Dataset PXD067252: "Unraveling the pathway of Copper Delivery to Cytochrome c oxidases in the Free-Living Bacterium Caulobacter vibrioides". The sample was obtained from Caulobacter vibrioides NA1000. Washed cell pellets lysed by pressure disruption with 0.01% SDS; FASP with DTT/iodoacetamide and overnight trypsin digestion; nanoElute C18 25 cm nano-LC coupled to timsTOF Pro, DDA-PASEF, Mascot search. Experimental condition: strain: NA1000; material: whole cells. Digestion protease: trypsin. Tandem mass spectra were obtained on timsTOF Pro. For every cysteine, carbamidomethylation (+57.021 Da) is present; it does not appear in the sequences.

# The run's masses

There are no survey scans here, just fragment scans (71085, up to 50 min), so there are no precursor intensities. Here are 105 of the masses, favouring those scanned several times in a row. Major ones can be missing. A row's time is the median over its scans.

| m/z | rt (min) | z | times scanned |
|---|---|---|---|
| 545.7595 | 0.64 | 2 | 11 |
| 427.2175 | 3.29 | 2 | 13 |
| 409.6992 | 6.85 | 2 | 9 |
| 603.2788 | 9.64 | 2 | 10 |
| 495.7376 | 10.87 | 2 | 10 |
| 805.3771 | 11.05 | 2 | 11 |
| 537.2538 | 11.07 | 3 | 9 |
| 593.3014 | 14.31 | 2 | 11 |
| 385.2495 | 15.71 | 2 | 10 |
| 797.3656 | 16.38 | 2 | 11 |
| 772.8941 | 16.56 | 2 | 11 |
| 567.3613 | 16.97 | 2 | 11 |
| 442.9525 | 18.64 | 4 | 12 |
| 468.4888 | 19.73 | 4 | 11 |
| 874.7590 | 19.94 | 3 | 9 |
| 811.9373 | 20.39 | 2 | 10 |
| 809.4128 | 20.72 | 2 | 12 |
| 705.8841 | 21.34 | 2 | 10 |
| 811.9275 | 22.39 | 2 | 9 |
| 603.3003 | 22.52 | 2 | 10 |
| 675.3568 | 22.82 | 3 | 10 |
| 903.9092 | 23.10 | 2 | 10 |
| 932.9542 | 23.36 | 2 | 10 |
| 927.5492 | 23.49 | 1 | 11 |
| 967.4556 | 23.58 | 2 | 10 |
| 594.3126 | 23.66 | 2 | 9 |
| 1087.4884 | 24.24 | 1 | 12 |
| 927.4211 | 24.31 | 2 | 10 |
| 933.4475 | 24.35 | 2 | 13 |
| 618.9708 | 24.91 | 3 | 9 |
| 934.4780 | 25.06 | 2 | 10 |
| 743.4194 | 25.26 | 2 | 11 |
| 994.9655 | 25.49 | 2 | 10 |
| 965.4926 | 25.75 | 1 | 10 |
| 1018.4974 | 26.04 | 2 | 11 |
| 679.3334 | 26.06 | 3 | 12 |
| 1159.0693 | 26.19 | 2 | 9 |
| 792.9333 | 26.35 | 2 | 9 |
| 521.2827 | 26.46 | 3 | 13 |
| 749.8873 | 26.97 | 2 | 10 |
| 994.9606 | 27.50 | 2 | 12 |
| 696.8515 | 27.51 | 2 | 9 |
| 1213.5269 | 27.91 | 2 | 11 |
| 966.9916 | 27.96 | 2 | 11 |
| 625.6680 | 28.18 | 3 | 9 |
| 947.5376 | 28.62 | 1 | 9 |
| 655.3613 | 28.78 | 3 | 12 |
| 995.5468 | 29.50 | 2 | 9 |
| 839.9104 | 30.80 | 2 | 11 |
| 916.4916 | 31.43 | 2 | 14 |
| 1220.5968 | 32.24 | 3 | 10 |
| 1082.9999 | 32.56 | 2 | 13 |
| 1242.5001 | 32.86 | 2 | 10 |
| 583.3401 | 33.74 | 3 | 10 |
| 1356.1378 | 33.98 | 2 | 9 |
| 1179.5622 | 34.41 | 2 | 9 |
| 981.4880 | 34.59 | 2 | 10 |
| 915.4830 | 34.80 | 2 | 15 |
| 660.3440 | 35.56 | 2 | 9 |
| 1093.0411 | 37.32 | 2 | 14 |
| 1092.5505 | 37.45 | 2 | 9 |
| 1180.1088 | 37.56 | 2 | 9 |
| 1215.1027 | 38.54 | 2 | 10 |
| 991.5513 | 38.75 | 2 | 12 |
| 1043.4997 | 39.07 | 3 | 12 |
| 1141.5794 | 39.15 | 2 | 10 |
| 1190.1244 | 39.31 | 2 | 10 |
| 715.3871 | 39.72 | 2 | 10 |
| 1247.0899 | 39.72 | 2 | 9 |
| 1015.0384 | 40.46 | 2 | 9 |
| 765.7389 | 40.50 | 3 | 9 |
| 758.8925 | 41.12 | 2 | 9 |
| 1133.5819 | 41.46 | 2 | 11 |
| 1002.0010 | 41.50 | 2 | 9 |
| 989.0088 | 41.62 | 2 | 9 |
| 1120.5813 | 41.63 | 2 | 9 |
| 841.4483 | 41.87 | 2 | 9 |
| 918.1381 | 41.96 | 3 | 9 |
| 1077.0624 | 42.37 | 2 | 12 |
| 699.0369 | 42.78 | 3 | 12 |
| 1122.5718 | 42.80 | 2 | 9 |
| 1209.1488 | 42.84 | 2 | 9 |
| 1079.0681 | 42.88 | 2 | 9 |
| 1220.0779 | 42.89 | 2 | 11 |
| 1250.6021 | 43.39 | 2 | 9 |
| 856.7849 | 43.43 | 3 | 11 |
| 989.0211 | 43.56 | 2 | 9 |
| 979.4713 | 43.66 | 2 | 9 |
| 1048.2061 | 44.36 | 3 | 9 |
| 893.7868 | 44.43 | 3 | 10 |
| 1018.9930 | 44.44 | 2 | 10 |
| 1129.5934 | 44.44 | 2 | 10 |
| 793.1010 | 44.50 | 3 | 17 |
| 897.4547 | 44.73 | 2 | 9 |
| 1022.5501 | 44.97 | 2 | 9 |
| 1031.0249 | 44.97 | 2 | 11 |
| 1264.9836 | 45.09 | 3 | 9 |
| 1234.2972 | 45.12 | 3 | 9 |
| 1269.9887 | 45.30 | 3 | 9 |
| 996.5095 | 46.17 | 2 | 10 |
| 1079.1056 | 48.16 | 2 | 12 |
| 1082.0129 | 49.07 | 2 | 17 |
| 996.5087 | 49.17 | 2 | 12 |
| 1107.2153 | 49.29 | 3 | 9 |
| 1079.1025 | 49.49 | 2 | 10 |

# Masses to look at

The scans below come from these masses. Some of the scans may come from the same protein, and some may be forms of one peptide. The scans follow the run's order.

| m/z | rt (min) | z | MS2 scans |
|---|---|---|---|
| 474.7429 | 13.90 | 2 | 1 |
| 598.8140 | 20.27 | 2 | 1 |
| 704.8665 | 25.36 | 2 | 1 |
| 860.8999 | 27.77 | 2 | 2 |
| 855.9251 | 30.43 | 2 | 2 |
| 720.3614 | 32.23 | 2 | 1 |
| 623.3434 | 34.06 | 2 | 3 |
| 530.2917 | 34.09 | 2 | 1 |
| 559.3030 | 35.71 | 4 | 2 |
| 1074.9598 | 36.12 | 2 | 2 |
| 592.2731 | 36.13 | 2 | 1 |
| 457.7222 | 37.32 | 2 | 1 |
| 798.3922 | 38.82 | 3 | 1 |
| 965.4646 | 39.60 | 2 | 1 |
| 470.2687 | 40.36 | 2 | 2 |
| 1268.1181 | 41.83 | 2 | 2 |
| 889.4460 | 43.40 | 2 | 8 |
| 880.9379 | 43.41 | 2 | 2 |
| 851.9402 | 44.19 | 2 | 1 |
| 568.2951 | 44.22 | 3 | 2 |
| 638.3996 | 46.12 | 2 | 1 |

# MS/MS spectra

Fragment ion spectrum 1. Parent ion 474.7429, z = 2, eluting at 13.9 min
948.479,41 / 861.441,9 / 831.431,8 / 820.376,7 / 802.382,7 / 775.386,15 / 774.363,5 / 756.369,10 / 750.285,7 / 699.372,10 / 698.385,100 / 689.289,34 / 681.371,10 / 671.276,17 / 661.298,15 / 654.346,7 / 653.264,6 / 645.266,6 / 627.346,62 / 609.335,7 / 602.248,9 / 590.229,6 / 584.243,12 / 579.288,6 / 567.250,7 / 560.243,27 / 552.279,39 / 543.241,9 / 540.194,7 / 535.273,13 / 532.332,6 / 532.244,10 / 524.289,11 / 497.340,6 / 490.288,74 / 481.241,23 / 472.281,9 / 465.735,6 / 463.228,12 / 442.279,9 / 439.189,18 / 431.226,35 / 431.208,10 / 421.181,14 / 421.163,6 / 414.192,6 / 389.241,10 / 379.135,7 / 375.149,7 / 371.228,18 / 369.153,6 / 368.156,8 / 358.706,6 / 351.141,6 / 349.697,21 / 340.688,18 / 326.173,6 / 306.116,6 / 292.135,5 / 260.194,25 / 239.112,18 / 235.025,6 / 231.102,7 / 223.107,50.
Assignments: a2 at 223.11; int(HT) at 239.11; y2 at 260.19; y6-H2O 2+ at 340.69; y6 2+ at 349.70; int(HTE) at 368.16; y3-H2O at 371.23; y3 at 389.24; y7 2+ at 431.23; precursor-H2O 2+ at 465.74; y4-H2O at 472.28; int(HTEI) at 481.24; y4 at 490.29; b5 at 560.24; y5-H2O at 609.34; y5 at 627.35; a6 at 661.30; b6-H2O at 671.28; b6 at 689.29; y6 at 698.39; b7 at 802.38; y7 at 861.44; precursor at 948.48
Assignment: SYAHTEIK (prob. 99%)
Source protein: TonB-dependent receptor (CCNA_02048, A0A0H3C9P0)

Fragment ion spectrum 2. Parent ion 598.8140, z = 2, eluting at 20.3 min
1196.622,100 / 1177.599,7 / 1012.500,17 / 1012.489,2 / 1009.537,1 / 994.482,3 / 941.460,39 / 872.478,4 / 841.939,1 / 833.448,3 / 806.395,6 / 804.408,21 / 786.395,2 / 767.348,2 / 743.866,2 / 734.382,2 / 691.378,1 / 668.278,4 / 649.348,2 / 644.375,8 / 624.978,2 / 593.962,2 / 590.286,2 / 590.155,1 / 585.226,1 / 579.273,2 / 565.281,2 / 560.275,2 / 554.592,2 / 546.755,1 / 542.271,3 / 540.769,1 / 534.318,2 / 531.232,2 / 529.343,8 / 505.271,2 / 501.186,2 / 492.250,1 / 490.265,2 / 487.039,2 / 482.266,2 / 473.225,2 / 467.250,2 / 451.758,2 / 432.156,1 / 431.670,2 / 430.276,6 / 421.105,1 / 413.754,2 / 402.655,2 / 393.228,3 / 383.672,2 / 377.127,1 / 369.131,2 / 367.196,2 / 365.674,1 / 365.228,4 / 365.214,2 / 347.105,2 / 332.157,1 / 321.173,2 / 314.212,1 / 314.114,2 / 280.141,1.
Assignments: int(AAH) at 280.14; a4 at 365.23; int(AHC) at 369.13; b4 at 393.23; y4 at 430.28; int(CDVG) at 432.16; y5 at 529.34; y10 2+ at 542.27; y6 at 644.38; b6 at 668.28; b7 at 767.35; y7-H2O at 786.40; y7 at 804.41; y8 at 941.46; y9-H2O at 994.48; y9 at 1012.50; precursor at 1196.62
Assignment: LAAHCDVGVVR (prob. 99%)
Source protein: Acyl-CoA dehydrogenase, short-chain specific (CCNA_02564, A0A0H3CA38)

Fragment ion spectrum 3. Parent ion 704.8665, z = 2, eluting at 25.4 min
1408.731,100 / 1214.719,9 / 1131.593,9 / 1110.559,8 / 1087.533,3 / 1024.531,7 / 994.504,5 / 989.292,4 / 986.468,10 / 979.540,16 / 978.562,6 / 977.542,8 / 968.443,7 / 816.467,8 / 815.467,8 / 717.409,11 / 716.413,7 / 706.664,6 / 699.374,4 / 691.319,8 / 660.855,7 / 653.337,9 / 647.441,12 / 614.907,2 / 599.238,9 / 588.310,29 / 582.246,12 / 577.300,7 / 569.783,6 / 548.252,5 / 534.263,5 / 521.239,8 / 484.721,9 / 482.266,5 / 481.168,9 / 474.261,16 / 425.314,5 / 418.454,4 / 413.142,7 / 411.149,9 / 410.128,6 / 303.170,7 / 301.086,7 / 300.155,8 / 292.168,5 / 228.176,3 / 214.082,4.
Assignments: b3 at 300.16; y4 at 474.26; y5 at 588.31; y6-NH3 at 699.37; y6 at 716.41; y7 at 815.47; y7 M+1 at 816.47; precursor at 1408.73
Assignment: LADMYVKNEVAR (prob. 90%)
Source protein: Acyl-CoA dehydrogenase, short-chain specific (CCNA_02564, A0A0H3CA38)

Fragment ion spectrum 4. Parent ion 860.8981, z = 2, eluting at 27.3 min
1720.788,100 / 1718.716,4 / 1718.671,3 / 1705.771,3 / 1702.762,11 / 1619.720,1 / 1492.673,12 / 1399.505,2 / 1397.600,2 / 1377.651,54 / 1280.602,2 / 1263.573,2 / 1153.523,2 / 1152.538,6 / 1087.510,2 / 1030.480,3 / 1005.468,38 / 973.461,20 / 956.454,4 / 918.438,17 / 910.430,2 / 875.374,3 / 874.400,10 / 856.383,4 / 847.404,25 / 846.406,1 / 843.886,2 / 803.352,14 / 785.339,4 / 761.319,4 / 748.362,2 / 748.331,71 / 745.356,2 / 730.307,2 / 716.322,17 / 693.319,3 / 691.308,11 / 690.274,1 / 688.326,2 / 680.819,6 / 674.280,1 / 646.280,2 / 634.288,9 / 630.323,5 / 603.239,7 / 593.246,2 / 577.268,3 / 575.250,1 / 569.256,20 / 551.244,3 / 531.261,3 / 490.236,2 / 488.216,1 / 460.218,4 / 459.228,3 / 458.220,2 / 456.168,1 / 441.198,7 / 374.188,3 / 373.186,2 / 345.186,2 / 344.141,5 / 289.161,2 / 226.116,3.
Assignments: int(PQ) at 226.12; y2 at 289.16; b3 at 344.14; int(PQF) at 373.19; b4 at 441.20; int(DDPQ) at 456.17; int(PQFS) at 460.22; int(DPQF) at 488.22; y4 at 490.24; b5-H2O at 551.24; b5 at 569.26; y5 at 577.27; int(PQFSAV) at 630.32; y6 at 634.29; y7-NH3 at 674.28; y14-NH3 2+ at 680.82; a6 at 688.33; y7 at 691.31; b6 at 716.32; y8 at 748.33; b7-H2O at 785.34; b7 at 803.35; y9 at 847.40; b8-H2O at 856.38; b8 at 874.40; y10 at 918.44; b9 at 973.46; y11 at 1005.47; b10 at 1030.48; b11 at 1087.51; y12 at 1152.54; y13-NH3 at 1263.57; y13 at 1280.60; y14 at 1377.65; y15 at 1492.67; precursor at 1720.79
Assignment: IDDPQFSAVGGGSNSNR (prob. 99%)
Source protein: TonB-dependent receptor (CCNA_02048, A0A0H3C9P0)

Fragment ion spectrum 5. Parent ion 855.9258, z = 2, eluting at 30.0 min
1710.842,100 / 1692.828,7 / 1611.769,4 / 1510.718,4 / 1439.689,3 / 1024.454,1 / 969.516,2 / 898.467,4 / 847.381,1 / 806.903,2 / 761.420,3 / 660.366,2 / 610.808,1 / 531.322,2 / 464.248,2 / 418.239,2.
Assignments: y3 at 418.24; y4 at 531.32; y5 at 660.37; y6 at 761.42; y7 at 898.47; y8 at 969.52; y12 at 1439.69; y13 at 1510.72; y14 at 1611.77; precursor at 1710.84
Assignment: VTAGYSYAHTEIKDR (prob. 99%)
Source protein: TonB-dependent receptor (CCNA_02048, A0A0H3C9P0)

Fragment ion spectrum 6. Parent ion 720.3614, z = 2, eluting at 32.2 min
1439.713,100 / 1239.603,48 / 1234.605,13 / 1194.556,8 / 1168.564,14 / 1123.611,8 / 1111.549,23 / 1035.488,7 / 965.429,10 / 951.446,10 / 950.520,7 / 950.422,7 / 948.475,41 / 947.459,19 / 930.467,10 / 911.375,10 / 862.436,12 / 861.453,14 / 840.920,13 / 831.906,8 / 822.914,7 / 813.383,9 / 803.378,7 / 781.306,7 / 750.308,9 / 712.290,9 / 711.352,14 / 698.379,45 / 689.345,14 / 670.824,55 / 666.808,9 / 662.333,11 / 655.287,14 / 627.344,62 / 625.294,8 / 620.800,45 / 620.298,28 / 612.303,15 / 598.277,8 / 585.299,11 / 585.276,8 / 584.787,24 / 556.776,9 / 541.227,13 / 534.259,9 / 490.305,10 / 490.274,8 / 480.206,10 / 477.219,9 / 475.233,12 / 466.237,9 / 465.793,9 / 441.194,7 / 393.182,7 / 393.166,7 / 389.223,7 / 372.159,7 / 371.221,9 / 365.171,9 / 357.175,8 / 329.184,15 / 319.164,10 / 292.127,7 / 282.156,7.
Against scan 5, this peptide measures about 271.13 Da lighter. Shifted by that mass: that scan's y7 to 627.34 (y5 here), y8 to 698.38 (y6 here), y12 to 1168.56 (y10 here), y13 to 1239.60 (y11 here).
Assignments: int(AGY) at 292.13; b4 at 329.18; y8-NH3 2+ at 466.24; y10 2+ at 584.79; y11 2+ at 620.30; y5 at 627.34; y12 2+ at 670.82; y6 at 698.38; precursor-H2O 2+ at 711.35; b8 at 813.38; y7 at 861.45; y8-H2O at 930.47; y8 at 948.48; b9 at 950.42; y9 at 1111.55; y10 at 1168.56; y11 at 1239.60; precursor at 1439.71
Assignment: VTAGYSYAHTEIK (prob. 99%)
Source protein: TonB-dependent receptor (CCNA_02048, A0A0H3C9P0)

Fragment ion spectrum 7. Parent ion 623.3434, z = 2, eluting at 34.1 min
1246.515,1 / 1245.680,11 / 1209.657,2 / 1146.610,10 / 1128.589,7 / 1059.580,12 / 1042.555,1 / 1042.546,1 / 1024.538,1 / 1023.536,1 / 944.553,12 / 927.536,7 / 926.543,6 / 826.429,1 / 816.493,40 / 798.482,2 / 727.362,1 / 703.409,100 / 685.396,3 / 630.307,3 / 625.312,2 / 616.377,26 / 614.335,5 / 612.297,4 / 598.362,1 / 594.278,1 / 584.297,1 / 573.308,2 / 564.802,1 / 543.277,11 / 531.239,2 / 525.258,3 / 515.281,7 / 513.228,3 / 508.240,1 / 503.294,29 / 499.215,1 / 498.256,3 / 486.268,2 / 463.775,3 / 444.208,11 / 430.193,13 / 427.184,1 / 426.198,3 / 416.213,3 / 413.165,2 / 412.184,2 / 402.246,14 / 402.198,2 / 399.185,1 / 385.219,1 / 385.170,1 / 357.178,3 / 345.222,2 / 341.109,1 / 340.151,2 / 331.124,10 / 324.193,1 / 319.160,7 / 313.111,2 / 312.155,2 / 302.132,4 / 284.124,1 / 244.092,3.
Assignments: int(DQ) at 244.09; b3-H2O at 284.12; b3 at 302.13; int(SDQ-H2O) at 313.11; int(SDQ) at 331.12; y3 at 345.22; int(DQL) at 357.18; y4-NH3 at 385.22; a4 at 402.20; y4 at 402.25; b4-H2O at 412.18; b4-NH3 at 413.17; b4 at 430.19; int(SDQL) at 444.21; y9-H2O 2+ at 463.78; y5-NH3 at 486.27; y5 at 503.29; a5 at 515.28; b5 at 543.28; y11-H2O 2+ at 564.80; y6-H2O at 598.36; b6-H2O at 612.30; precursor-H2O 2+ at 614.34; y6 at 616.38; b6 at 630.31; y7-H2O at 685.40; y7 at 703.41; y8-H2O at 798.48; y8 at 816.49; b8-H2O at 826.43; y9-H2O at 926.54; y9 at 944.55; y10-NH3 at 1042.56; y10 at 1059.58; y11 at 1146.61; precursor at 1245.68
Assignment: VSDQLSLTGGLR (prob. 99%)
Source protein: TonB-dependent receptor (CCNA_02048, A0A0H3C9P0)

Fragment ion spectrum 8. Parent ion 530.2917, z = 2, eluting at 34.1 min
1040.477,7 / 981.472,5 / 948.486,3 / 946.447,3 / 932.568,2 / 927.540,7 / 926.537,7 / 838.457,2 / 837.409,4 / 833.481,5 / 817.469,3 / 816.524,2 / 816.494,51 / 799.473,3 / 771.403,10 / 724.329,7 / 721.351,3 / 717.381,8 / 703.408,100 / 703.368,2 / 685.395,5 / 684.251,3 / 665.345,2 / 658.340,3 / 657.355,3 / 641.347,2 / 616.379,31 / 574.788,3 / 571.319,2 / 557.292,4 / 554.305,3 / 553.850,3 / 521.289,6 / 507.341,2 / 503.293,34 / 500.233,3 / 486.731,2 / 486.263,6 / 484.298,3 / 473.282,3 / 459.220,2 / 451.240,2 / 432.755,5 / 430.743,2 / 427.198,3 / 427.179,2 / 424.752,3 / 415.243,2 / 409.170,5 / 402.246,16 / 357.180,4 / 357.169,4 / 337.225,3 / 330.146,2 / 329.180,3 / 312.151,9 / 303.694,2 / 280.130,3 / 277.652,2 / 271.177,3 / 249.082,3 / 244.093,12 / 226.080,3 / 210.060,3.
Relative to scan 7, the neutral mass is about 186.10 Da lighter. The peaks in common include that scan's y4, y5, y6, y7 and y8. Moved by the same mass: scan 7's b4 to 244.09 (b2 here), b5 to 357.18 (b3 here).
Assignments: b2-H2O at 226.08; b2 at 244.09; y2-NH3 at 271.18; a3 at 329.18; b3 at 357.18; y4 at 402.25; b4-NH3 at 427.18; y5-NH3 at 486.26; y5 at 503.29; precursor-H2O 2+ at 521.29; b5 at 557.29; y6 at 616.38; b6 at 658.34; y7-H2O at 685.40; y7 at 703.41; y8-NH3 at 799.47; y8 at 816.49; y9-H2O at 926.54; y9-H2O M+1 at 927.54
Assignment: DQLSLTGGLR (prob. 99%)
Source protein: TonB-dependent receptor (CCNA_02048, A0A0H3C9P0)

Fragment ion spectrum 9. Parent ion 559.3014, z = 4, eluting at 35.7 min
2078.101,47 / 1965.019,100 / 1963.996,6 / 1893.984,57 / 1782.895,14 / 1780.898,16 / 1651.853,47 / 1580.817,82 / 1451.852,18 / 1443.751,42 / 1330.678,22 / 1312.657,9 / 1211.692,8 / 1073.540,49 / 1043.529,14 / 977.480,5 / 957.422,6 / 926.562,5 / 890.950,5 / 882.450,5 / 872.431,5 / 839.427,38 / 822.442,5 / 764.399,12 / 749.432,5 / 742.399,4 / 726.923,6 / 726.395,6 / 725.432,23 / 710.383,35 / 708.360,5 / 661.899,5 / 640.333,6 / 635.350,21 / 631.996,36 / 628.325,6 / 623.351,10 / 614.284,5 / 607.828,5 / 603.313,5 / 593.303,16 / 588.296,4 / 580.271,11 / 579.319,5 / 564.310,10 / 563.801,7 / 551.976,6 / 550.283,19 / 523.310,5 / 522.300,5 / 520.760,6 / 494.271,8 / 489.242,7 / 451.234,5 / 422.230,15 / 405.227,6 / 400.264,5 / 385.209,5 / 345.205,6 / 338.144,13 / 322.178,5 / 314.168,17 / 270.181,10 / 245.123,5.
Assignments: y2-NH3 at 245.12; b3 at 270.18; int(ALE) at 314.17; int(EAH) at 338.14; int(ALEA) at 385.21; y4 at 522.30; y5 at 623.35; y16 3+ at 632.00; y6 at 710.38; y19 3+ at 726.40; y7 at 839.43; y15 2+ at 890.95; y9 at 1073.54; y11-H2O at 1312.66; y11 at 1330.68; y12 at 1443.75; y13 at 1580.82; y14 at 1651.85; y15 at 1780.90; y16 at 1893.98; y17 at 1965.02; y18 at 2078.10
Assignment: GVIALEAHIEKPHESTIFSR (prob. 99%)
Source protein: Chemotaxis motA protein (motA, A0A0H3C5K4)

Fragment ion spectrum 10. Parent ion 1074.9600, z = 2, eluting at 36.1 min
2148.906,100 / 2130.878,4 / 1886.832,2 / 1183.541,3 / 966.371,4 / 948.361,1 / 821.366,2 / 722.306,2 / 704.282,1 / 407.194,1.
Assignments: y3 at 407.19; b6-H2O at 704.28; b6 at 722.31; y7 at 821.37; b8-H2O at 948.36; b8 at 966.37; y10 at 1183.54; y16 at 1886.83; precursor at 2148.91
Assignment: MMTMNLEDPHQVEDAMEK (prob. 90%)
Source protein: Chemotaxis motA protein (motA, A0A0H3C5K4)

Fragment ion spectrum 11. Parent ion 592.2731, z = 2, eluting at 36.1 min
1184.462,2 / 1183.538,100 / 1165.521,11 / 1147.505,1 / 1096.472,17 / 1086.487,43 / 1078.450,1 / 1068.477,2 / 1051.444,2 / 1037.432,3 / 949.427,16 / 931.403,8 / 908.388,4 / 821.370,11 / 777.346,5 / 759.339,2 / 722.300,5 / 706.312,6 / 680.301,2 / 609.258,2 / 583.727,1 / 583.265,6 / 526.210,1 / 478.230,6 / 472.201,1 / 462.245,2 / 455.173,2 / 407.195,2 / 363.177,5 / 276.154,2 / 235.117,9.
Assignments: b2 at 235.12; y2 at 276.15; b3 at 363.18; y3 at 407.20; b4 at 462.25; int(QVED) at 472.20; y4 at 478.23; precursor-H2O 2+ at 583.27; b6 at 706.31; y6 at 722.30; b7-H2O at 759.34; b7 at 777.35; y7 at 821.37; b8 at 908.39; y8 at 949.43; b9 at 1037.43; y9-H2O at 1068.48; y9 at 1086.49; precursor at 1183.54
Assignment: PHQVEDAMEK (prob. 99%)
Source protein: Chemotaxis motA protein (motA, A0A0H3C5K4)

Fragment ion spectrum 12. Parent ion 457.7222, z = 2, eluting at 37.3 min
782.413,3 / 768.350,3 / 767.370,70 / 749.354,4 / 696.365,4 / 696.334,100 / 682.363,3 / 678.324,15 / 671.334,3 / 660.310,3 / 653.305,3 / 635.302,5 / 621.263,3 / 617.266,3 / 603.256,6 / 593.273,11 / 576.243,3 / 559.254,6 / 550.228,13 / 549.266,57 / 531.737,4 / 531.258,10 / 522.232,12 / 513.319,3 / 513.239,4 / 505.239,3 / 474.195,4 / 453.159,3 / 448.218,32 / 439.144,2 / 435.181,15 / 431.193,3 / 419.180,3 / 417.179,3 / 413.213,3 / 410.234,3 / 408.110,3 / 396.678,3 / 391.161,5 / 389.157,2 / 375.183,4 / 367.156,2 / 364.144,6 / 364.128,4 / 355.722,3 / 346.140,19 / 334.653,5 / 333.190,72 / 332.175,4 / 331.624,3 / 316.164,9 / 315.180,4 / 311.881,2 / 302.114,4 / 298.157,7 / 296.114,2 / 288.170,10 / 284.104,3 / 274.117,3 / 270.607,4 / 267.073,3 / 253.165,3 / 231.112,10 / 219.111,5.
Assignments: b2 at 219.11; int(DW-CO) at 274.12; int(DW) at 302.11; y2-H2O at 315.18; y2-NH3 at 316.16; y2 at 333.19; y6-H2O 2+ at 375.18; y3-NH3 at 431.19; y3 at 448.22; y4-H2O at 531.26; y4 at 549.27; int(FTDW) at 550.23; y5-H2O at 678.32; y5 at 696.33; y6-H2O at 749.35; y6 at 767.37
Assignment: FAFTDWK (prob. 99%)
Source protein: TonB-dependent receptor (CCNA_02048, A0A0H3C9P0)

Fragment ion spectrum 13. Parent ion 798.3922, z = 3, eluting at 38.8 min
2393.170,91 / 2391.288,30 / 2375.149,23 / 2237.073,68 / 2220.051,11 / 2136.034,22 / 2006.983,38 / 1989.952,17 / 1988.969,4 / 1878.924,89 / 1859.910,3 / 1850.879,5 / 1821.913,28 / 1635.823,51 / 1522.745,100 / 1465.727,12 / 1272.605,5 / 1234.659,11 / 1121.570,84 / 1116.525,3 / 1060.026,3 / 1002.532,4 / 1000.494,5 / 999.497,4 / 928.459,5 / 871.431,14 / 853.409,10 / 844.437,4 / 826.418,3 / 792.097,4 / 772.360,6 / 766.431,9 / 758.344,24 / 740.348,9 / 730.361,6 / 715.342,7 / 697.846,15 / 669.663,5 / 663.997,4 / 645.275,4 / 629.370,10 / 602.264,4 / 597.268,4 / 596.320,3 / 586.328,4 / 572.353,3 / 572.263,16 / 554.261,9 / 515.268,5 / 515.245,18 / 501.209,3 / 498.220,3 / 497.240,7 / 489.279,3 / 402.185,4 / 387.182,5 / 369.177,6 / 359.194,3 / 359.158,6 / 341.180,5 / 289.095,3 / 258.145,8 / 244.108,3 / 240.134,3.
Assignments: b3-H2O at 240.13; int(GW) at 244.11; b3 at 258.15; int(GAC) at 289.10; int(TEQ) at 359.16; a4 at 359.19; b4-H2O at 369.18; b4 at 387.18; b5-H2O at 497.24; b5-NH3 at 498.22; int(EQGW) at 501.21; b5 at 515.25; b6-H2O at 554.26; b6 at 572.26; y6 at 572.35; y7 at 629.37; y13 2+ at 697.85; b7 at 758.34; y8 at 766.43; b8-H2O at 853.41; b8 at 871.43; b9 at 928.46; b10 at 999.50; b10 M+1 at 1000.49; y11 at 1121.57; y12 at 1234.66; b12 at 1272.61; y14 at 1465.73; y15 at 1522.75; y16 at 1635.82; y17 at 1821.91; y18 at 1878.92; y19-H2O at 1988.97; y19-NH3 at 1989.95; y19 at 2006.98; y20 at 2136.03; y21-NH3 at 2220.05; y21 at 2237.07; precursor at 2393.17
Assignment: GVTEQGWLGACIPEEHGGLGLGR (prob. 99%)
Source protein: Acyl-CoA dehydrogenase, short-chain specific (CCNA_02564, A0A0H3CA38)

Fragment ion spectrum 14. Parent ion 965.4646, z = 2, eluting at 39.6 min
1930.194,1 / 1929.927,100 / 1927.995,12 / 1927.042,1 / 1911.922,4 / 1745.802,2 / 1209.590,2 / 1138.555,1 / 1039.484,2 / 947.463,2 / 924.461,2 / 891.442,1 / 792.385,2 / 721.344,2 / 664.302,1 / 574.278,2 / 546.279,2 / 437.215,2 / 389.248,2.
Assignments: y3 at 389.25; b4 at 437.22; a5 at 546.28; b5 at 574.28; y5 at 664.30; b6 at 721.34; b7 at 792.39; b8 at 891.44; y7 at 924.46; y8 at 1039.48; y9 at 1138.56; y10 at 1209.59; y14 at 1745.80; precursor at 1929.93
Assignment: IAHDHFAVDFICDTLR (prob. 90%)
Source protein: Chemotaxis motA protein (motA, A0A0H3C5K4)

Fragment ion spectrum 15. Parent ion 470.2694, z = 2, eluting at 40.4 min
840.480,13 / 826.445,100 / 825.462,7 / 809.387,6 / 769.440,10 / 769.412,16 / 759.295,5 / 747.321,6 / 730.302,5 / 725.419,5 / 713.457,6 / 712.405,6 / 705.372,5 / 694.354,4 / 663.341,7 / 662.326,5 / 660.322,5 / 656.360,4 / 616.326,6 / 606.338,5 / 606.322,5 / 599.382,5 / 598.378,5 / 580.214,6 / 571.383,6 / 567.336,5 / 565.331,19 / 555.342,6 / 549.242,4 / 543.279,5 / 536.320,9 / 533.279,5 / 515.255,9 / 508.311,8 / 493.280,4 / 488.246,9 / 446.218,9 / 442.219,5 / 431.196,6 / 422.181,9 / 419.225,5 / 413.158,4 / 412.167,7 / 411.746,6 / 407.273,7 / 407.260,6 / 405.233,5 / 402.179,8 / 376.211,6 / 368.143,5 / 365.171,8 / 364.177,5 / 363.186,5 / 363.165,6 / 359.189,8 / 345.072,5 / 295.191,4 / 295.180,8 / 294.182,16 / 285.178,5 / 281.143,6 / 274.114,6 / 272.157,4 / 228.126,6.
Assignments: y2 at 294.18; int(GFGT) at 363.17; y7-H2O 2+ at 376.21; y3 at 407.26; int(FGTI) at 419.23; y4 at 508.31; b6-H2O at 515.26; b6 at 533.28; y5 at 565.33; y6 at 712.41; y7 at 769.41; y8 at 826.45
Assignment: LGGFGTIFK (prob. 99%)
Source protein: Chemotaxis motA protein (motA, A0A0H3C5K4)

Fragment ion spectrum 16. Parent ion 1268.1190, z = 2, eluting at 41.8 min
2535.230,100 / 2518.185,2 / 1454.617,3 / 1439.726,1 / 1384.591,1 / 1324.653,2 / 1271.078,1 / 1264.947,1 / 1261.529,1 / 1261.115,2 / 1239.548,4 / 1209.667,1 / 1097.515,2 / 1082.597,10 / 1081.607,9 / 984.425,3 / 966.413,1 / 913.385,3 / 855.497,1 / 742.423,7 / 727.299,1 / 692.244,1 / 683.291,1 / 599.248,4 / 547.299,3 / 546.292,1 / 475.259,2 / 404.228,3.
Assignments: y4 at 404.23; y5 at 475.26; y6 at 546.29; b5 at 599.25; b7 at 727.30; y8 at 742.42; y9 at 855.50; b8 at 913.39; b9-H2O at 966.41; b9 at 984.43; y11 at 1081.61; b10 at 1097.52; y13 at 1209.67; b14 at 1454.62; precursor at 2535.23
Assignment: SNAYYGAWALNDGAPELPVAASAAR (prob. 99%)
Source protein: Acyl-CoA dehydrogenase, short-chain specific (CCNA_02564, A0A0H3CA38)

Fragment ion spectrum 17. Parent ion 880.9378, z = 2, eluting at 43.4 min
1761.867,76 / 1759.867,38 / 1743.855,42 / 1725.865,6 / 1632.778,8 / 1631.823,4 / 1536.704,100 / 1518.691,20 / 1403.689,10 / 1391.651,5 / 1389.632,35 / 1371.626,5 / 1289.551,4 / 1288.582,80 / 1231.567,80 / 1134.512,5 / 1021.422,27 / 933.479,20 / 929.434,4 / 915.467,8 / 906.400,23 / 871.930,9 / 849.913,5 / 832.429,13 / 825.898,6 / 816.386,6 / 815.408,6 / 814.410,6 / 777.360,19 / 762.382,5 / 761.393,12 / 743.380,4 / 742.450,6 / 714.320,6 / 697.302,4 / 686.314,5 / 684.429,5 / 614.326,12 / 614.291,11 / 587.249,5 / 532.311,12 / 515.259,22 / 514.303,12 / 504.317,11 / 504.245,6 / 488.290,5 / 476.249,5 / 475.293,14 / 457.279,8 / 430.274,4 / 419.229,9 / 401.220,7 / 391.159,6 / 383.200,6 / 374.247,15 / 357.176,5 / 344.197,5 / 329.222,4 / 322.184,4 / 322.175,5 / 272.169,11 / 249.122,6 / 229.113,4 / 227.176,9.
Assignments: y2 at 272.17; b4 at 357.18; y3-H2O at 383.20; a5 at 476.25; b5 at 504.25; y4 at 515.26; y5 at 614.33; b7-H2O at 697.30; y6-H2O at 743.38; y6 at 761.39; y7-H2O at 814.41; y7-NH3 at 815.41; y7 at 832.43; precursor-H2O 2+ at 871.93; y8-H2O at 915.47; b9 at 929.43; y8 at 933.48; y14 at 1632.78
Assignment: GAIDFNN(-nh3)LTAFVNEPR (prob. 35%) / GAIDFN(-nh3)NLTAFVNEPR (prob. 35%)
Source protein: TonB-dependent receptor (CCNA_02048, A0A0H3C9P0), if the peptide is right

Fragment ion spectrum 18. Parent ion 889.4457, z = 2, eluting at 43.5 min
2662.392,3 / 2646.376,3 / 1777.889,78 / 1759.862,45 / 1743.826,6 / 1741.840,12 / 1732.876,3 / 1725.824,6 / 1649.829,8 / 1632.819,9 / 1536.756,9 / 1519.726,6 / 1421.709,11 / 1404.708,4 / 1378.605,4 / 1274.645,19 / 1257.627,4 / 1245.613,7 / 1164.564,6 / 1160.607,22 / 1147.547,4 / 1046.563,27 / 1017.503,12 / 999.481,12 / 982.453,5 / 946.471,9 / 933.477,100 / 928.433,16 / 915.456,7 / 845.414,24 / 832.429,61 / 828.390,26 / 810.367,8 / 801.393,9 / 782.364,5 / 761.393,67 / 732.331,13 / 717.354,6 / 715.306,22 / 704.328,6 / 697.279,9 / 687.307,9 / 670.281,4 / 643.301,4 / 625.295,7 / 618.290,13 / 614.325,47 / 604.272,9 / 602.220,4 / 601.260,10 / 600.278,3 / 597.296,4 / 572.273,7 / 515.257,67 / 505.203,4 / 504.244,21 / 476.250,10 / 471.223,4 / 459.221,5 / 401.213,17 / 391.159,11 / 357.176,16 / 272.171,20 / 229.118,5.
Assignments: int(ID) at 229.12; y2 at 272.17; b4 at 357.18; y3 at 401.21; a5 at 476.25; b5 at 504.24; y4 at 515.26; y5-NH3 at 597.30; b6-H2O at 600.28; b6-NH3 at 601.26; y5 at 614.33; b6 at 618.29; b7-NH3 at 715.31; b7 at 732.33; y6 at 761.39; b8-NH3 at 828.39; y7 at 832.43; b8 at 845.41; y8 at 933.48; b9 at 946.47; b10-H2O at 999.48; b10 at 1017.50; y9 at 1046.56; b11-NH3 at 1147.55; y10 at 1160.61; b11 at 1164.56; b12-H2O at 1245.61; y11-NH3 at 1257.63; y11 at 1274.65; y12 at 1421.71; y13-NH3 at 1519.73; y13 at 1536.76; y14 at 1649.83; precursor at 1777.89
Assignment: GAIDFNNLTAFVNEPR (prob. 99%)
Source protein: TonB-dependent receptor (CCNA_02048, A0A0H3C9P0)

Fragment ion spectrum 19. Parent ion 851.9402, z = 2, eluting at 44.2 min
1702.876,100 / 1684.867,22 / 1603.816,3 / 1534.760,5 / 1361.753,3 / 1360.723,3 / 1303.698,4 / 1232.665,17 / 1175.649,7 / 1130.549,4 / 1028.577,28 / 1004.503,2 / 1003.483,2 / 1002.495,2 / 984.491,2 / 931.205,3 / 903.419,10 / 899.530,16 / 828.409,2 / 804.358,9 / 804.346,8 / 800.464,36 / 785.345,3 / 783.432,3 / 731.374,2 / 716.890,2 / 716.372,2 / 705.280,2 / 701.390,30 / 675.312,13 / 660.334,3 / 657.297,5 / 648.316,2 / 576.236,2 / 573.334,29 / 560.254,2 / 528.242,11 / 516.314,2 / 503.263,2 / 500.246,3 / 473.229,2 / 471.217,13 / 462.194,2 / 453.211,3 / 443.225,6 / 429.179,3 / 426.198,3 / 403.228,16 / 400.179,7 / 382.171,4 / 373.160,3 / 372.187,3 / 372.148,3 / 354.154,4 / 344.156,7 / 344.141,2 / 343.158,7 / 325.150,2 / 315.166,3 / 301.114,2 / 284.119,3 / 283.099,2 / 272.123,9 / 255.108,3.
Assignments: b3 at 272.12; int(GDAG) at 301.11; a4 at 315.17; b4-H2O at 325.15; b4 at 343.16; a5 at 372.19; b5-H2O at 382.17; b5 at 400.18; y3 at 403.23; a6 at 443.23; b6-H2O at 453.21; b6 at 471.22; a7 at 500.25; y4 at 516.31; b7 at 528.24; y5 at 573.33; b8-H2O at 657.30; b8 at 675.31; y6 at 701.39; y14 2+ at 716.37; y7-NH3 at 783.43; y7 at 800.46; b9 at 804.36; y8 at 899.53; b10 at 903.42; b11-H2O at 984.49; b11 at 1002.50; y9 at 1028.58; b12 at 1130.55; y10 at 1175.65; y11 at 1232.67; y12 at 1303.70; y13 at 1360.72; y16 at 1603.82; precursor at 1702.88
Assignment: VGDAGAGFEVVQGILDR (prob. 99%)
Source protein: Acyl-CoA dehydrogenase, short-chain specific (CCNA_02564, A0A0H3CA38)

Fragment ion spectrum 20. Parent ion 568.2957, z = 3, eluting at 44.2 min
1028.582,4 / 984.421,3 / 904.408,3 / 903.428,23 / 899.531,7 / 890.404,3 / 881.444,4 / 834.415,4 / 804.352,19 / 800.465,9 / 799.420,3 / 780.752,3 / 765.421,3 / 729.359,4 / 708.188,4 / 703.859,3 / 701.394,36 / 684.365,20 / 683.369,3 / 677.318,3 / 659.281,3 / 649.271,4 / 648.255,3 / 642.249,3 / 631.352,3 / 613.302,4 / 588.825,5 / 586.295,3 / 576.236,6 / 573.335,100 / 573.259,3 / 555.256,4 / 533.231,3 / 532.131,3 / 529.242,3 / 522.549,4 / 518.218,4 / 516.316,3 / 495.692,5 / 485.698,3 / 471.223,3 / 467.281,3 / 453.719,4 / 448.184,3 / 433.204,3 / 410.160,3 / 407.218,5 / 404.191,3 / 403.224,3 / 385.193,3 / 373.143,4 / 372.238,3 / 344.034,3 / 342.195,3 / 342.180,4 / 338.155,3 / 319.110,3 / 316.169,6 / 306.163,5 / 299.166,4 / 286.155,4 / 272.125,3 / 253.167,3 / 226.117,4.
The same neutral mass as scan 19, at another charge and at about the same time. Recurring here: scan 19's b10, y3, y4, y5, y6, y7, y8 and y9.
Assignments: b3 at 272.13; y6-H2O 2+ at 342.20; y3 at 403.22; b6 at 471.22; y4 at 516.32; y5 at 573.34; y6-NH3 at 684.37; y6 at 701.39; y7 at 800.47; b9 at 804.35; y8 at 899.53; b10 at 903.43; y9 at 1028.58
Assignment: VGDAGAGFEVVQGILDR (prob. 99%)
Source protein: Acyl-CoA dehydrogenase, short-chain specific (CCNA_02564, A0A0H3CA38)

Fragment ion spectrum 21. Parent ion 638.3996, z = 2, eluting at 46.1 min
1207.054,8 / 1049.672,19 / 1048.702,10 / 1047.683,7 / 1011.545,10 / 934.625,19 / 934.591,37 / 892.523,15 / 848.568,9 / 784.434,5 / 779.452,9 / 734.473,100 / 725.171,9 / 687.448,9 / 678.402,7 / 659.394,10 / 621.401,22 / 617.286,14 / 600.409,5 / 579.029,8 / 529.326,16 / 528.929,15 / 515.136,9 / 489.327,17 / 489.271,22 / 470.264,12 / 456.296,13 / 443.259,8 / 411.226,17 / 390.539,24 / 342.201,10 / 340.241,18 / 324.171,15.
Assignments: b3 at 342.20; b4-H2O at 411.23; y5 at 621.40; y6 at 734.47; y8 at 934.59; y9 at 1047.68
Assignment: DLLSLLFLLTK (prob. 90%)
Source protein: Chemotaxis motA protein (motA, A0A0H3C5K4)

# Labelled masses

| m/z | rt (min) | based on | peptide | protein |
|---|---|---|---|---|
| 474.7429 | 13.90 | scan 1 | SYAHTEIK | TonB-dependent receptor (A0A0H3C9P0) |
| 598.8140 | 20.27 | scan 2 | LAAHCDVGVVR | Acyl-CoA dehydrogenase, short-chain specific (A0A0H3CA38) |
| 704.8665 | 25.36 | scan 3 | LADMYVKNEVAR | Acyl-CoA dehydrogenase, short-chain specific (A0A0H3CA38) |
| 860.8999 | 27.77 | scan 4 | IDDPQFSAVGGGSNSNR | TonB-dependent receptor (A0A0H3C9P0) |
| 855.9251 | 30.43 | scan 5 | VTAGYSYAHTEIKDR | TonB-dependent receptor (A0A0H3C9P0) |
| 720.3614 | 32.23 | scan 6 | VTAGYSYAHTEIK | TonB-dependent receptor (A0A0H3C9P0) |
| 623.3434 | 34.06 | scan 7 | VSDQLSLTGGLR | TonB-dependent receptor (A0A0H3C9P0) |
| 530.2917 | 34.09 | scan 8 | DQLSLTGGLR | TonB-dependent receptor (A0A0H3C9P0) |
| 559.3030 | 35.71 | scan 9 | GVIALEAHIEKPHESTIFSR | motA |
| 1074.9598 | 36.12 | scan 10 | MMTMNLEDPHQVEDAMEK | motA |
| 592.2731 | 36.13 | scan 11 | PHQVEDAMEK | motA |
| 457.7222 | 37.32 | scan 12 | FAFTDWK | TonB-dependent receptor (A0A0H3C9P0) |
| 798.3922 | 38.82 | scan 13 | GVTEQGWLGACIPEEHGGLGLGR | Acyl-CoA dehydrogenase, short-chain specific (A0A0H3CA38) |
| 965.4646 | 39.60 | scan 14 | IAHDHFAVDFICDTLR | motA |
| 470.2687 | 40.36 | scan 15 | LGGFGTIFK | motA |
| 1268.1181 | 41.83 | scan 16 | SNAYYGAWALNDGAPELPVAASAAR | Acyl-CoA dehydrogenase, short-chain specific (A0A0H3CA38) |
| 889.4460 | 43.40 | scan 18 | GAIDFNNLTAFVNEPR | TonB-dependent receptor (A0A0H3C9P0) |
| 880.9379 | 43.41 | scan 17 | GAIDFNN(-nh3)LTAFVNEPR (only a guess) | TonB-dependent receptor (A0A0H3C9P0), if the peptide is right |
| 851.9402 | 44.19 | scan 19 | VGDAGAGFEVVQGILDR | Acyl-CoA dehydrogenase, short-chain specific (A0A0H3CA38) |
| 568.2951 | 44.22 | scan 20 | VGDAGAGFEVVQGILDR | Acyl-CoA dehydrogenase, short-chain specific (A0A0H3CA38) |
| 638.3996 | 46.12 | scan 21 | DLLSLLFLLTK | motA |

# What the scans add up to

- Scans 1, 4, 5, 6, 7, 8, 12 and 18: 8 peptides of TonB-dependent receptor (CCNA_02048, A0A0H3C9P0). These scans cover residues 420-431, 533-549, 575-589, 642-648 and 701-716 of its 726 residues. Scan 17 may belong here too.
- Scans 2, 3, 13, 16, 19 and 20: 5 peptides of Acyl-CoA dehydrogenase, short-chain specific (CCNA_02564, A0A0H3CA38). These scans cover residues 20-30, 47-69, 212-228 and 272-308 of its 371 residues.
- Scans 9, 10, 11, 14, 15 and 21: 6 peptides of Chemotaxis motA protein (motA, A0A0H3C5K4). These scans cover residues 60-68, 79-89, 95-114 and 118-151 of its 288 residues.